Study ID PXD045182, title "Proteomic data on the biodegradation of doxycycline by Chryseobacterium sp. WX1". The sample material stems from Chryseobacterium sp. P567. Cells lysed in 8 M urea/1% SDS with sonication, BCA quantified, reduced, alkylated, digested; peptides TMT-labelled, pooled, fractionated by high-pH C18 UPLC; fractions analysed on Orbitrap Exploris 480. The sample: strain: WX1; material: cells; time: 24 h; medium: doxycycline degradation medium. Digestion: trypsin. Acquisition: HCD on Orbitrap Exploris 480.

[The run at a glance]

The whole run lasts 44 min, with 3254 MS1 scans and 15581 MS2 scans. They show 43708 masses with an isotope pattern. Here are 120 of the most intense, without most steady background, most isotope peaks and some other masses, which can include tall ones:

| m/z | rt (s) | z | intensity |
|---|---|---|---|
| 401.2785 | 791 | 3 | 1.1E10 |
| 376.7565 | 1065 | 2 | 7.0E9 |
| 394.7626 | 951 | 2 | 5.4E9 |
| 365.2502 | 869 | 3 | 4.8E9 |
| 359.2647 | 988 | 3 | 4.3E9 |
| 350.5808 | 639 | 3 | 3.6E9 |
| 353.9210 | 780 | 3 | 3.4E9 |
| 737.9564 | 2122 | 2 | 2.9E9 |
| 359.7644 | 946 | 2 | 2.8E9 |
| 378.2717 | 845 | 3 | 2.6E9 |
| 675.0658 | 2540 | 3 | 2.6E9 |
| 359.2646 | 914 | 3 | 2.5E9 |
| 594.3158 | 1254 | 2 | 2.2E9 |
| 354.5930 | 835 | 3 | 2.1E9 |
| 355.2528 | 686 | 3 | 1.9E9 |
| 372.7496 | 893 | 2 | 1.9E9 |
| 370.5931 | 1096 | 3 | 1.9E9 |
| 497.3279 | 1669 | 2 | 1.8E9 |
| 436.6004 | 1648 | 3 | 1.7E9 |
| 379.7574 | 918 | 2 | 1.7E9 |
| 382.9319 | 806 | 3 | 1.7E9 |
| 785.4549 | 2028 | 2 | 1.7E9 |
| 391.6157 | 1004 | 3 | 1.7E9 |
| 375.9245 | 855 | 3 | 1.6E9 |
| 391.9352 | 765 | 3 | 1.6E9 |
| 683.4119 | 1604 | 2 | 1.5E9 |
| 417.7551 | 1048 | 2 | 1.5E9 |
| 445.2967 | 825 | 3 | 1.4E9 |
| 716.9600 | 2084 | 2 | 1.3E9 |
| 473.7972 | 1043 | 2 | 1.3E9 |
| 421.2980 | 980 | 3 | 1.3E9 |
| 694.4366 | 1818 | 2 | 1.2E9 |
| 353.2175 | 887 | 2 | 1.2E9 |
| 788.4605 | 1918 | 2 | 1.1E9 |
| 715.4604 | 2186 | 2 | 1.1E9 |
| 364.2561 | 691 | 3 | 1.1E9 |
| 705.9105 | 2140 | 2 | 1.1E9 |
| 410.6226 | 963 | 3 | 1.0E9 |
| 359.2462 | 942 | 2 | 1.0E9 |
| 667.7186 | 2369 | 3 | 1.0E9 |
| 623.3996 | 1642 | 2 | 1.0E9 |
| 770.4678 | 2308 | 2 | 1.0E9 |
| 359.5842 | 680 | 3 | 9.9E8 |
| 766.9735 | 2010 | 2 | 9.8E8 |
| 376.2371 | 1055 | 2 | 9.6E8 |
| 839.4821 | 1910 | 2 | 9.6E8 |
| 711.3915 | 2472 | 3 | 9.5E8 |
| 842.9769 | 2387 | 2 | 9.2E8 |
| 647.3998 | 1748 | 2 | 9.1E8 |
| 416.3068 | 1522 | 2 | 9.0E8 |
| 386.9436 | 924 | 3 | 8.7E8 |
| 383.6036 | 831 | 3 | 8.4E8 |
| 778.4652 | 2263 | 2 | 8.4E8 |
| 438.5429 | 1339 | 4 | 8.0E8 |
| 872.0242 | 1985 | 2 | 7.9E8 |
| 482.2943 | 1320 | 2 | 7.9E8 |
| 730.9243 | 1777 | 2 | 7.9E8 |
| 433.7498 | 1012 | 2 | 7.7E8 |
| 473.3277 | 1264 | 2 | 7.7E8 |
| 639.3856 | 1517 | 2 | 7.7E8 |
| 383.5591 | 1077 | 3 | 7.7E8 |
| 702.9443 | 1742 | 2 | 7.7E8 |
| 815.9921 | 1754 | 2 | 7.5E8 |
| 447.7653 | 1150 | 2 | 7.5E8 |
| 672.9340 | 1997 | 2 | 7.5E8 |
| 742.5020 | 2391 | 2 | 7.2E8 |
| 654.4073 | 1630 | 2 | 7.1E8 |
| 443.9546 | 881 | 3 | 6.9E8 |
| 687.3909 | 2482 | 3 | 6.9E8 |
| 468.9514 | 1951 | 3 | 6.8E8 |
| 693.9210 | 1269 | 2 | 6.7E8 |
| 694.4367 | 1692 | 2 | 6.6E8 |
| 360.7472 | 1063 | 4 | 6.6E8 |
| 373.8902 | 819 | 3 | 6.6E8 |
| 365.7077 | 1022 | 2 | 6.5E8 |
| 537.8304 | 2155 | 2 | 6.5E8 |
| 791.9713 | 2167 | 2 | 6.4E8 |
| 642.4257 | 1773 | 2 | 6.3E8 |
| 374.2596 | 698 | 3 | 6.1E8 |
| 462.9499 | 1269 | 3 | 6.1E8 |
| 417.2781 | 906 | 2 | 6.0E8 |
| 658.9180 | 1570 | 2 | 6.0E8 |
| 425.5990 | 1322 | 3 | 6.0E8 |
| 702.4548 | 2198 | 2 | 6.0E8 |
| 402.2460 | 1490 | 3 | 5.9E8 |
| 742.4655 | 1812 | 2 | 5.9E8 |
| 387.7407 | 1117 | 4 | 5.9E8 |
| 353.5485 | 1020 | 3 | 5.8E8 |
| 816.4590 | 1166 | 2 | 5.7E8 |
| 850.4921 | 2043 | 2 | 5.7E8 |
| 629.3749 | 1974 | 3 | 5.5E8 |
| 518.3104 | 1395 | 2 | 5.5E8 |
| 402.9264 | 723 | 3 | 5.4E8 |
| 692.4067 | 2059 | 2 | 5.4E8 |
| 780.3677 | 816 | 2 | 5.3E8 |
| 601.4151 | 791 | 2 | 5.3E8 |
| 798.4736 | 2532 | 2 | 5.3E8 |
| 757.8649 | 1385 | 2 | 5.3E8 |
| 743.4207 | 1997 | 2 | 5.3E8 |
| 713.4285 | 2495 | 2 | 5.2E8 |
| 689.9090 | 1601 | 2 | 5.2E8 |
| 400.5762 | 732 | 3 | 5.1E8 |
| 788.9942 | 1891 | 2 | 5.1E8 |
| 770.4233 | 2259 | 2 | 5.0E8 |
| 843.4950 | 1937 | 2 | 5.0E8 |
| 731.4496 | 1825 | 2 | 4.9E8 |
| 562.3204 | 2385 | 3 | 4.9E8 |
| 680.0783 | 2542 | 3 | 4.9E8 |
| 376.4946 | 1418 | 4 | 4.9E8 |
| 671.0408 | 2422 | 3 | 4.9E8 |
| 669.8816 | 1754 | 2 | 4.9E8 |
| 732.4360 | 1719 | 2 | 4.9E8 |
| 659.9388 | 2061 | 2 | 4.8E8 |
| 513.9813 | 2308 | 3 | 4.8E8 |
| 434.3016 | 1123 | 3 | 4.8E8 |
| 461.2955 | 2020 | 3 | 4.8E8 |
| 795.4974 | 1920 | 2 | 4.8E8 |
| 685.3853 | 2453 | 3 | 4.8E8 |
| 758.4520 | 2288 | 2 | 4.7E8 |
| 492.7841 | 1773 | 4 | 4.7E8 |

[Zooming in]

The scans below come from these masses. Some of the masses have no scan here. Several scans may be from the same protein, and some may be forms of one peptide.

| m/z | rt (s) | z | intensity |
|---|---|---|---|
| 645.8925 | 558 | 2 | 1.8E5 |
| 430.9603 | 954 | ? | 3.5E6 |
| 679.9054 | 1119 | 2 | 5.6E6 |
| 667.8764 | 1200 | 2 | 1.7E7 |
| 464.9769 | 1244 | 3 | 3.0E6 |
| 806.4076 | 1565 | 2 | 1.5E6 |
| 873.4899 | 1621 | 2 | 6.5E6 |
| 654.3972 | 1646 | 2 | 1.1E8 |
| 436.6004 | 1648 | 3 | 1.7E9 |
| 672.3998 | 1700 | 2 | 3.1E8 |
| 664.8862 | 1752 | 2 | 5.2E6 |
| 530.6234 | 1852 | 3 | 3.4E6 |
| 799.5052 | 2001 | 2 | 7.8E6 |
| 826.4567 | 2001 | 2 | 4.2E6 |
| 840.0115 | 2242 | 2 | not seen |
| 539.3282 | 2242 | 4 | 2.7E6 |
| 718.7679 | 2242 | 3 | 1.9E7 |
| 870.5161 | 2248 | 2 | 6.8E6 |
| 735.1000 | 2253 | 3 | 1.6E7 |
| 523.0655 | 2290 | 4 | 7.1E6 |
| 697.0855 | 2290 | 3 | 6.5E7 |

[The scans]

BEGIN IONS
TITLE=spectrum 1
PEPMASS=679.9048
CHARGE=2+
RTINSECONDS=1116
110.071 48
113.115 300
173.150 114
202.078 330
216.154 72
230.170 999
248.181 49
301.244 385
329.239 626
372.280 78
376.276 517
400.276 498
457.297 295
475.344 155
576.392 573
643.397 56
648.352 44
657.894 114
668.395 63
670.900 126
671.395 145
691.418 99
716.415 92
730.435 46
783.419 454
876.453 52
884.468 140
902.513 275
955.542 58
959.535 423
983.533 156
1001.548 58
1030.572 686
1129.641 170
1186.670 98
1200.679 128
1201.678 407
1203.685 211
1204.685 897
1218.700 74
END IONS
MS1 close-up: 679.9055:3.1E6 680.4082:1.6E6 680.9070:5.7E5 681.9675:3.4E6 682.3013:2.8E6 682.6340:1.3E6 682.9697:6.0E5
Possible sequences:
- [TMT6plex]-VAGPNDTVK[TMT6plex]	99%
From: Chaperone protein DnaK (dnaK, A0A0N0ZVN3, Chryseobacterium indologenes)
What each peak is:
230.170 tag ion
1030.572 y_8
329.239 b_1
576.392 y_3
376.276 y_1
400.276 b_2
783.419 b_6
959.535 y_7
301.244 a_1
457.297 b_3
902.513 y_6
983.533 b_8
475.344 y_2
671.395 prec-17^2
884.468 b_7
670.900 prec-18^2
691.418 y_4
372.280 a_2
668.395 b_5
955.542 a_8

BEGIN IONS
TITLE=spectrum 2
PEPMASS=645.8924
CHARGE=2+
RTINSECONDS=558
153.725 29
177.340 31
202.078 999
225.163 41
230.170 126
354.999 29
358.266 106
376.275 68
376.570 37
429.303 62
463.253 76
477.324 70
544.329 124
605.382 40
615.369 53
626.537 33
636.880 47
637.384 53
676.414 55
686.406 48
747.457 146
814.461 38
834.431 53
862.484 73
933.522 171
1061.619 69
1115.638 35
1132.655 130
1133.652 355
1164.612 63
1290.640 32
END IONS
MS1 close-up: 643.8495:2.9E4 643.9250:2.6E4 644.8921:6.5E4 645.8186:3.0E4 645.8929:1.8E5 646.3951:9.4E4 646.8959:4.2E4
Possible sequences:
- K[TMT6plex]ADAAQTK[TMT6plex]	50%
- [TMT6plex]-KADAAQTK[TMT6plex]	50%
Localization is not certain.
From: OmpH family outer membrane protein (EU348_12730, A0A411DNX3, Chryseobacterium indologenes)
What each peak is (best match):
933.522 y_7
747.457 y_5
230.170 tag ion
544.329 b_3
358.266 y_1-18
862.484 y_6
477.324 y_2
376.275 y_1
429.303 b_2
676.414 y_4
615.369 b_4
637.384 prec-17^2
686.406 b_5
605.382 y_3
814.461 b_6

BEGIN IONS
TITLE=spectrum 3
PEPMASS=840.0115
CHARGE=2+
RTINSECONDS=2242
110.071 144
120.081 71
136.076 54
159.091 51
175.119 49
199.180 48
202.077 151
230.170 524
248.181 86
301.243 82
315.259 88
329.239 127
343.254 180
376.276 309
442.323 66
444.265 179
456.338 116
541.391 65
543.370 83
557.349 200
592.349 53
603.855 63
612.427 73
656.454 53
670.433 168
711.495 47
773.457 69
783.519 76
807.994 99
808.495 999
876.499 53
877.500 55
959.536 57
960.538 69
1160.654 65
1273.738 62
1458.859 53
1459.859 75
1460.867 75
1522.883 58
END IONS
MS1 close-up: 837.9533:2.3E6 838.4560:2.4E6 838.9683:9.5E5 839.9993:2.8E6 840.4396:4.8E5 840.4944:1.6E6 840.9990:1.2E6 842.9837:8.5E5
Possible sequences:
- [TMT6plex]-VIVAYAGALSEK[TMT6plex]	99%
From: Transcription-repair-coupling factor (mfd, A0A411DR78, Chryseobacterium indologenes)
What each peak is:
230.170 tag ion
376.276 y_1
329.239 b_1
301.243 a_1
612.427 b_4
442.323 b_2
541.391 b_3
136.076 imm(Y)
592.349 y_3

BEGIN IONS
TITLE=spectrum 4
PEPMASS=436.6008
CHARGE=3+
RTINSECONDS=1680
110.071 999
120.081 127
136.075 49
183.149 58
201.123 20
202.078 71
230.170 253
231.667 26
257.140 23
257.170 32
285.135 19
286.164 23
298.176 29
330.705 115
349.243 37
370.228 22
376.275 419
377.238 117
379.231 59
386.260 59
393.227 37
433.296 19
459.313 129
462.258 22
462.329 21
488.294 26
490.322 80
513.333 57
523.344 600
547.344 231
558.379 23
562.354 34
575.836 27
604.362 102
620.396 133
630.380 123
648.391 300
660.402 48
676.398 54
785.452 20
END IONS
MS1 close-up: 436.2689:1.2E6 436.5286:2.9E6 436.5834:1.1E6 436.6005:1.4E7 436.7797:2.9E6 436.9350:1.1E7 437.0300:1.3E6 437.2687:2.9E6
Possible sequences:
- [TMT6plex]-FIGTHFK[TMT6plex]	99%
From: Chaperone protein DnaK (dnaK, A0A0N0ZVN3, Chryseobacterium indologenes)
What each peak is:
110.071 imm(H)
523.344 y_2
376.275 y_1
648.391 b_4
230.170 tag ion
547.344 b_3
620.396 a_4
120.081 imm(F)
630.380 b_4-18
377.238 b_1
330.705 y_3^2
490.322 b_2
660.402 y_3
349.243 a_1
393.227 b_5^2
257.140 internal HF-28
462.329 a_2
785.452 b_5
285.135 internal HF

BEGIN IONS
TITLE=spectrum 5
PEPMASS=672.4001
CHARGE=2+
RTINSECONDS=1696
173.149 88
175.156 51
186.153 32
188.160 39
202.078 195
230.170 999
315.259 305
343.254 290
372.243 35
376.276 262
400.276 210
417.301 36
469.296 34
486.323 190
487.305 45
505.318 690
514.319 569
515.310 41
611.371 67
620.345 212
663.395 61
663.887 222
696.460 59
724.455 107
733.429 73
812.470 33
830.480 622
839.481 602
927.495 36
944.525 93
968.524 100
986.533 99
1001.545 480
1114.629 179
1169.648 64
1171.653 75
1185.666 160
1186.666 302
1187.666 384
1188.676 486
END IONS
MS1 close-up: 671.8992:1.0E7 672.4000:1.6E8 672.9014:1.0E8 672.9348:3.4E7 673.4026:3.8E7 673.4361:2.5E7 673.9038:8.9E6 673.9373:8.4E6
Possible sequences:
- [TMT6plex]-IGNPLDEK[TMT6plex]	99%
From: aldehyde dehydrogenase (NAD(+)) (EU348_22115, A0A411DTN4, Chryseobacterium indologenes)
What each peak is:
230.170 tag ion
505.318 y_2
830.480 y_5
839.481 b_6
514.319 b_3
1001.545 y_7
315.259 a_1
343.254 b_1
376.276 y_1
663.887 prec-17^2
620.345 y_3
400.276 b_2
486.323 a_3
724.455 b_5
968.524 b_7
944.525 y_6
733.429 y_4
611.371 b_4
663.395 prec-18^2
696.460 a_5
487.305 y_2-18
927.495 y_6-17
812.470 y_5-18

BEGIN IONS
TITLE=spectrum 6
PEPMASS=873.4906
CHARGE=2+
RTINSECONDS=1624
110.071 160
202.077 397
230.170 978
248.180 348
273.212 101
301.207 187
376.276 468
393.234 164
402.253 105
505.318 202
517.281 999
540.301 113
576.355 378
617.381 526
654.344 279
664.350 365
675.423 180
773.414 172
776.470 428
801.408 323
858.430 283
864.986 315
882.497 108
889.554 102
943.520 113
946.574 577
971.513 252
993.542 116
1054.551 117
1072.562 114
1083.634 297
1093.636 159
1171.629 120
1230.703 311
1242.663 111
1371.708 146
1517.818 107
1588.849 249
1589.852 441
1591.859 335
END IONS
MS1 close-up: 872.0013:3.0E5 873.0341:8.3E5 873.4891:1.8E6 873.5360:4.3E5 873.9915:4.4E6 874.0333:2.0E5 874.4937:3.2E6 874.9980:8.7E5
Possible sequences:
- [TMT6plex]-YFNPIGAHPSGK[TMT6plex]	99%
From: UDP-glucose 4-epimerase (galE, A0A411DM85, Chryseobacterium indologenes)
What each peak is:
230.170 tag ion
617.381 y_4
376.276 y_1
654.344 b_3
393.234 b_1
110.071 imm(H)
540.301 b_2
882.497 y_7

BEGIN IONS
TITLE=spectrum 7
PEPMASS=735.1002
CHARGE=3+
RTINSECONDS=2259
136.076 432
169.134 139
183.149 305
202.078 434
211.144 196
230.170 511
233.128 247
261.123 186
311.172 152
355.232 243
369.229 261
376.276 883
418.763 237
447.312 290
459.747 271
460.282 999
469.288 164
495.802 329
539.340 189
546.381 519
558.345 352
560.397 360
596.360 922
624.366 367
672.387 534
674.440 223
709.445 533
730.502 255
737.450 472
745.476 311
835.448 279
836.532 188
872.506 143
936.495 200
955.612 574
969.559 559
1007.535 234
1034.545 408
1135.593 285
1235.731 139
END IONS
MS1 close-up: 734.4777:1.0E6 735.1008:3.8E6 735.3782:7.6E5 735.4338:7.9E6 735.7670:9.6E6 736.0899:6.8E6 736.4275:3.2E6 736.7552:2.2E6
Possible sequences:
- [TMT6plex]-NTINYTAQLPLAQGIK[TMT6plex]	99%
From: aldehyde dehydrogenase (NAD(+)) (EU348_22115, A0A411DTN4, Chryseobacterium indologenes)
What each peak is:
376.276 y_1
955.612 y_7
672.387 b_4
546.381 y_3
230.170 tag ion
136.076 imm(Y)
558.345 b_3
745.476 y_5
1135.593 b_8
835.448 b_5
1007.535 b_7
674.440 y_4
936.495 b_6

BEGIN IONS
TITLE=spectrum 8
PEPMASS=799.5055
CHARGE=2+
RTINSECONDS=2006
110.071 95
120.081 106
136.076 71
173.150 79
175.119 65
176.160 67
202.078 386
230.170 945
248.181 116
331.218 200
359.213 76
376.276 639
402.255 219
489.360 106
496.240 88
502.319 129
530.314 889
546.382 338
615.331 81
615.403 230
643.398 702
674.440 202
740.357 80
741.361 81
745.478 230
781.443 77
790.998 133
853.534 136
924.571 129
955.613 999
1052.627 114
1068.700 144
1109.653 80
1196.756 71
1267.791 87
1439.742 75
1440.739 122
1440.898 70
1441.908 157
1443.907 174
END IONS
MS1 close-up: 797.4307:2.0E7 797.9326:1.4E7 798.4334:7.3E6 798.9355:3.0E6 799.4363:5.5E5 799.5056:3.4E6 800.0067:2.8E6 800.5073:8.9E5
Against scan 7, the neutral mass is about 605.28 Da lighter. Recurring here: that scan's y_1, y_3, y_4, y_5 and y_7. Moved by the same mass: scan 7's b_6 to 331.218 (b_1 here), b_7 to 402.255 (b_2 here), b_8 to 530.314 (b_3 here).
Possible sequences:
- [TMT6plex]-TAQLPLAQGIK[TMT6plex]	99%
From: aldehyde dehydrogenase (NAD(+)) (EU348_22115, A0A411DTN4, Chryseobacterium indologenes)
What each peak is:
955.613 y_7
230.170 tag ion
530.314 b_3
643.398 b_4
376.276 y_1
546.382 y_3
745.478 y_5
615.403 a_4
402.255 b_2
674.440 y_4
331.218 b_1
1068.700 y_8
853.534 b_6
790.998 prec-17^2
502.319 a_3
924.571 b_7
1052.627 b_8
489.360 y_2
1267.791 y_10
1109.653 b_9
1196.756 y_9

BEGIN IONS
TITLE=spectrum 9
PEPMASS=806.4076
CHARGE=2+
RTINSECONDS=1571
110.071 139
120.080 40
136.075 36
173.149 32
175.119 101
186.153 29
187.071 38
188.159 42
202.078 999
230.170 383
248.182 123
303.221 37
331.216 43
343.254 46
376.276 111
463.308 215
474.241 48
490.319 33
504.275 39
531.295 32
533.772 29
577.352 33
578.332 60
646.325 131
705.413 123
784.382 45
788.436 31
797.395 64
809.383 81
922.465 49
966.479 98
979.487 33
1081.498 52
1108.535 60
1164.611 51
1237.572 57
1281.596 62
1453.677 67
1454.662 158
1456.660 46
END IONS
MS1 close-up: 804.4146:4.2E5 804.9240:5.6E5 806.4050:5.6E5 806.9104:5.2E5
Possible sequences:
- [TMT6plex]-TAEDYLGQ[Deamidated]EVTR	99%
From: Chaperone protein DnaK (dnaK, A0A0N0ZVN3, Chryseobacterium indologenes)
What each peak is:
230.170 tag ion
646.325 b_4
175.119 y_1
966.479 y_8
809.383 b_5
797.395 prec-18^2
1281.596 y_11
1108.535 b_8
1237.572 b_9
922.465 b_6
331.216 b_1
504.275 y_4
303.221 a_1
136.075 imm(Y)
979.487 b_7
531.295 b_3

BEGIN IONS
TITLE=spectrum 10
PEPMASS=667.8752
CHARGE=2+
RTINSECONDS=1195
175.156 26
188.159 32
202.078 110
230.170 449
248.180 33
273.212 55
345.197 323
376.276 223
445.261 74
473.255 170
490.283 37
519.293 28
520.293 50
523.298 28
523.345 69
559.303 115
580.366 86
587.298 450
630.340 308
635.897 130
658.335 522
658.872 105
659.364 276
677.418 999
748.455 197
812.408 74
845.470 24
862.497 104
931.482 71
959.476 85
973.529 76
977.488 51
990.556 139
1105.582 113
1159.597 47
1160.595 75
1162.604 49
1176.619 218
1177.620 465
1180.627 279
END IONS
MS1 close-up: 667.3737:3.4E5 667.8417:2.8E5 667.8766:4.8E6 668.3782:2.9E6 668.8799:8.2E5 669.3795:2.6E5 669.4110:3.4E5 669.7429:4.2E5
Possible sequences:
- [TMT6plex]-DQNAPGFK[TMT6plex]	99%
From: a variant or close relative of dTDP-4-dehydrorhamnose 3,5-epimerase (rfbC, A0AAD0YSL5, Chryseobacterium indologenes)
What each peak is:
677.418 y_4
658.335 b_4
587.298 b_3
230.170 tag ion
345.197 b_1
630.340 a_4
659.364 prec-17^2
376.276 y_1
748.455 y_5
473.255 b_2
990.556 y_7
559.303 a_3
658.872 prec-18^2
862.497 y_6
580.366 y_3
959.476 b_7
973.529 y_7-17
812.408 b_6
445.261 a_2
931.482 a_7
523.345 y_2
845.470 y_6-17

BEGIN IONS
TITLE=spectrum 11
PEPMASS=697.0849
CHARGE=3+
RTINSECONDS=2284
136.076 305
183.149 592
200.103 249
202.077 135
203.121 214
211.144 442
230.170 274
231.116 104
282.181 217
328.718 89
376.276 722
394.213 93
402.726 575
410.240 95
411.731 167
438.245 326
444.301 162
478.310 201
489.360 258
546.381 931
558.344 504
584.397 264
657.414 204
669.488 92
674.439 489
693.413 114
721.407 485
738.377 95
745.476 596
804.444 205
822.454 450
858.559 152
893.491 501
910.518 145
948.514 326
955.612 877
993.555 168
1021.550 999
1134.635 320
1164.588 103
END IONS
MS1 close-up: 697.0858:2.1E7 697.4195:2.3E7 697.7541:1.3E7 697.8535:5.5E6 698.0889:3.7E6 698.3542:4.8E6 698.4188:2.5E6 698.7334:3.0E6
Relative to scan 7, the neutral mass is about 114.05 Da lighter. The peaks in common include that scan's y_1, y_3, y_4, y_5 and y_7. Shifted by that mass: scan 7's b_3 to 444.301 (b_2 here), b_4 to 558.344 (b_3 here), b_5 to 721.407 (b_4 here), b_6 to 822.454 (b_5 here), b_7 to 893.491 (b_6 here).
Possible sequences:
- [TMT6plex]-TINYTAQLPLAQGIK[TMT6plex]	99%
From: aldehyde dehydrogenase (NAD(+)) (EU348_22115, A0A411DTN4, Chryseobacterium indologenes)
What each peak is:
1021.550 b_7
546.381 y_3
955.612 y_7
376.276 y_1
745.476 y_5
183.149 internal LP-28
558.344 b_3
893.491 b_6
674.439 y_4
721.407 b_4
822.454 b_5
211.144 internal LP
1134.635 b_8
136.076 imm(Y)
230.170 tag ion
489.360 y_2
200.103 internal AQ
282.181 internal PLA
804.444 b_5-18
657.414 y_4-17
478.310 y_7^2
993.555 a_7
444.301 b_2
858.559 y_6
693.413 a_4
410.240 internal AQLP

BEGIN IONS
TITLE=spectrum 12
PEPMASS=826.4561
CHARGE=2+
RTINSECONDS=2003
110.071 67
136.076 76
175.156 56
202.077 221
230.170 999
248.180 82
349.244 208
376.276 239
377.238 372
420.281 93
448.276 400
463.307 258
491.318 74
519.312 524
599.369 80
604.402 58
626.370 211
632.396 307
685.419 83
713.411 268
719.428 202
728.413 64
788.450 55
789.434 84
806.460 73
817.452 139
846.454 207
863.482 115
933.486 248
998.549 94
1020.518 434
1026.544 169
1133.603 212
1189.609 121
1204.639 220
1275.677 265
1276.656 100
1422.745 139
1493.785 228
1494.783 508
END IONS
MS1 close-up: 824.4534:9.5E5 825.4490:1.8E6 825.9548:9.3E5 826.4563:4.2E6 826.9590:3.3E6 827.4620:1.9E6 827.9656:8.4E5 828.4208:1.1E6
Possible sequences:
- [TMT6plex]-FAALSSGYYSK[TMT6plex]	99%
From: Uncharacterized protein (EU348_05670, A0A411DK11, Chryseobacterium indologenes)
What each peak is:
230.170 tag ion
519.312 b_3
1020.518 y_7
448.276 b_2
377.238 b_1
632.396 b_4
1275.677 y_10
463.307 y_2
933.486 y_6
376.276 y_1
1204.639 y_9
1133.603 y_8
626.370 y_3
349.244 a_1
846.454 y_5
719.428 b_5
1026.544 b_8
817.452 prec-18^2
1189.609 b_9
863.482 b_7
998.549 a_8
420.281 a_2
789.434 y_4
136.076 imm(Y)
491.318 a_3
806.460 b_6
604.402 a_4
788.450 b_6-18

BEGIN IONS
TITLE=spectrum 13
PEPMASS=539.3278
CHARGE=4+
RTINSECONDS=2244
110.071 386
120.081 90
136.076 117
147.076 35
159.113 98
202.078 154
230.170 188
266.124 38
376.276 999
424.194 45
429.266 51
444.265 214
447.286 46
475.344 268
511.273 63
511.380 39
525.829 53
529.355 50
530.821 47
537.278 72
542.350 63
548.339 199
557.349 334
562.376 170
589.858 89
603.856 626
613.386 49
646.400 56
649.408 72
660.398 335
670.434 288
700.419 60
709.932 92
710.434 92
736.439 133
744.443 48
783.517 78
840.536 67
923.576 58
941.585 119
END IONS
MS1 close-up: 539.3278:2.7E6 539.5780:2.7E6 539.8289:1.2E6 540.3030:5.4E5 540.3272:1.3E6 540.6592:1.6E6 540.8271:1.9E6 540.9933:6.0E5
Possible sequences:
- [TMT6plex]-VDIIIGTHQLVSSSVK[TMT6plex]	99%
From: Transcription-repair-coupling factor (mfd, A0A411DR78, Chryseobacterium indologenes)
What each peak is:
376.276 y_1
603.856 b_9^2
110.071 imm(H)
660.398 b_10^2
557.349 b_3
670.434 b_4
475.344 y_2
444.265 b_2
230.170 tag ion
562.376 y_3
736.439 y_5
941.585 b_7
710.434 b_11^2+i
709.932 b_11^2
783.517 b_5
649.408 y_4
840.536 b_6
923.576 b_7-18
529.355 a_3
744.443 b_12-18^2
530.821 b_8-18^2
424.194 internal GTHQ
266.124 internal HQ

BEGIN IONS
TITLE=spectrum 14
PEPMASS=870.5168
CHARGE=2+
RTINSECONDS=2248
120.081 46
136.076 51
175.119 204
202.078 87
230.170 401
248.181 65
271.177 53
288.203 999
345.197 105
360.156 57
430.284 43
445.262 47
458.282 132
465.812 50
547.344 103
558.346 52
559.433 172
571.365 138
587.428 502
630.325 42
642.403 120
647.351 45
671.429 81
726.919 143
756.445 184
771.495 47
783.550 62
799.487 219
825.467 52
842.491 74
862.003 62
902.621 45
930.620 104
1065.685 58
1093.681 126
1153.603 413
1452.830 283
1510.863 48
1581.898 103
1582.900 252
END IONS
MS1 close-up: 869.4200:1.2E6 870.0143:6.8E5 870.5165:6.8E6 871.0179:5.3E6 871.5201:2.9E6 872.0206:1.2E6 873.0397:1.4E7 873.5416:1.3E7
Possible sequences:
- [TMT6plex]-K[TMT6plex]PVFYPFDLR	99%
From: UDP-glucose 4-epimerase (galE, A0A411DM85, Chryseobacterium indologenes)
What each peak is:
288.203 y_2
587.428 b_1
1153.603 y_9
230.170 tag ion
1452.830 b_8
175.119 y_1
559.433 a_1
726.919 b_8^2
1093.681 b_5
930.620 b_4
547.344 b_5^2
783.550 b_3
862.003 prec-17^2
1065.685 a_5
360.156 internal PFD
271.177 y_2-17
136.076 imm(Y)
120.081 imm(F)
902.621 a_4
647.351 y_5
630.325 y_5-17

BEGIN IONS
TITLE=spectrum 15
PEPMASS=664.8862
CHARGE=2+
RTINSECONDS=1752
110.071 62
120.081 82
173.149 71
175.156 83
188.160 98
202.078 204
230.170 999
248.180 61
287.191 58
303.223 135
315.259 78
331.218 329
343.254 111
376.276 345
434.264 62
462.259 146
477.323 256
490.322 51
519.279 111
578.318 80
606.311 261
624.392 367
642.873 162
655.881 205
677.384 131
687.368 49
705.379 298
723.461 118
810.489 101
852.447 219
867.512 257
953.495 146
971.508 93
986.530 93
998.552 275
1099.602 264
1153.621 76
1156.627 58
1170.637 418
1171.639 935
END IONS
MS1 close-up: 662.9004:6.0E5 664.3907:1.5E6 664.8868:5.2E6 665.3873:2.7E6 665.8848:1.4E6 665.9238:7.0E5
Possible sequences:
- [TMT6plex]-TMGSVFTK[TMT6plex]	99%
From: Chaperone protein DnaK (dnaK, A0A0N0ZVN3, Chryseobacterium indologenes)
What each peak is:
230.170 tag ion
624.392 y_3
376.276 y_1
331.218 b_1
705.379 b_5
998.552 y_7
606.311 b_4
867.512 y_6
477.323 y_2
852.447 b_6
655.881 prec-18^2
462.259 b_2
953.495 b_7
303.223 a_1
677.384 a_5
723.461 y_4
519.279 b_3
810.489 y_5
120.081 imm(F)
578.318 a_4
434.264 y_6^2
687.368 b_5-18

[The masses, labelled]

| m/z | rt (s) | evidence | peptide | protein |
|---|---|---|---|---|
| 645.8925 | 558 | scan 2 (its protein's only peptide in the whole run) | K[TMT6plex]ADAAQTK[TMT6plex] (site uncertain) | OmpH family outer membrane protein (A0A411DNX3) (rests on one peptide) |
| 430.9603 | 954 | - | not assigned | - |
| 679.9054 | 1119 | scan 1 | [TMT6plex]-VAGPNDTVK[TMT6plex] | dnaK |
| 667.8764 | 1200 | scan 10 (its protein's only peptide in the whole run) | [TMT6plex]-DQNAPGFK[TMT6plex] | a variant or close relative of rfbC (rests on one peptide) |
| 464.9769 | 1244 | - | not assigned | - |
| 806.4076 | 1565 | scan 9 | [TMT6plex]-TAEDYLGQ[Deamidated]EVTR | dnaK |
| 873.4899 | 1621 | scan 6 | [TMT6plex]-YFNPIGAHPSGK[TMT6plex] | galE |
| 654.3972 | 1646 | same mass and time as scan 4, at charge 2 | [TMT6plex]-FIGTHFK[TMT6plex] | dnaK |
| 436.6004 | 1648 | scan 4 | [TMT6plex]-FIGTHFK[TMT6plex] | dnaK |
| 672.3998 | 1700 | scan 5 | [TMT6plex]-IGNPLDEK[TMT6plex] | aldehyde dehydrogenase (NAD(+)) (A0A411DTN4) |
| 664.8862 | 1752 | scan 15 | [TMT6plex]-TMGSVFTK[TMT6plex] | dnaK |
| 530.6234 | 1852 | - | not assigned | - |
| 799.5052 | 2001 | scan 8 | [TMT6plex]-TAQLPLAQGIK[TMT6plex] | aldehyde dehydrogenase (NAD(+)) (A0A411DTN4) |
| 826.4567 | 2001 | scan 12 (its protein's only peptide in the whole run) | [TMT6plex]-FAALSSGYYSK[TMT6plex] | Uncharacterized protein (A0A411DK11) (rests on one peptide) |
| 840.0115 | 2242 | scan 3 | [TMT6plex]-VIVAYAGALSEK[TMT6plex] | mfd |
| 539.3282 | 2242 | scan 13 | [TMT6plex]-VDIIIGTHQLVSSSVK[TMT6plex] | mfd |
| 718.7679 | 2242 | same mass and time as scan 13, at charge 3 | [TMT6plex]-VDIIIGTHQLVSSSVK[TMT6plex] | mfd |
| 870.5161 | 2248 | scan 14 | [TMT6plex]-K[TMT6plex]PVFYPFDLR | galE |
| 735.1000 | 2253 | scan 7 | [TMT6plex]-NTINYTAQLPLAQGIK[TMT6plex] | aldehyde dehydrogenase (NAD(+)) (A0A411DTN4) |
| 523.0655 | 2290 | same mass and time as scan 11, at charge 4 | [TMT6plex]-TINYTAQLPLAQGIK[TMT6plex] | aldehyde dehydrogenase (NAD(+)) (A0A411DTN4) |
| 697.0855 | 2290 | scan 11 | [TMT6plex]-TINYTAQLPLAQGIK[TMT6plex] | aldehyde dehydrogenase (NAD(+)) (A0A411DTN4) |

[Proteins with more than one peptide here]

- Scans 1, 4, 9 and 15: 4 peptides of Chaperone protein DnaK (dnaK, A0A0N0ZVN3, Chryseobacterium indologenes). These scans cover residues 72-78, 92-100, 124-135 and 397-404 of its 633 residues.
- Scans 3 and 13: 2 peptides of Transcription-repair-coupling factor (mfd, A0A411DR78, Chryseobacterium indologenes). These scans cover residues 123-134 and 662-677 of its 1122 residues.
- Scans 5, 7, 8 and 11: 4 peptides of aldehyde dehydrogenase (NAD(+)) (EU348_22115, A0A411DTN4, Chryseobacterium indologenes). These scans cover residues 332-339 and 498-513 of its 516 residues.
- Scans 6 and 14: 2 peptides of UDP-glucose 4-epimerase (galE, A0A411DM85, Chryseobacterium indologenes). These scans cover residues 51-60 and 176-187 of its 340 residues.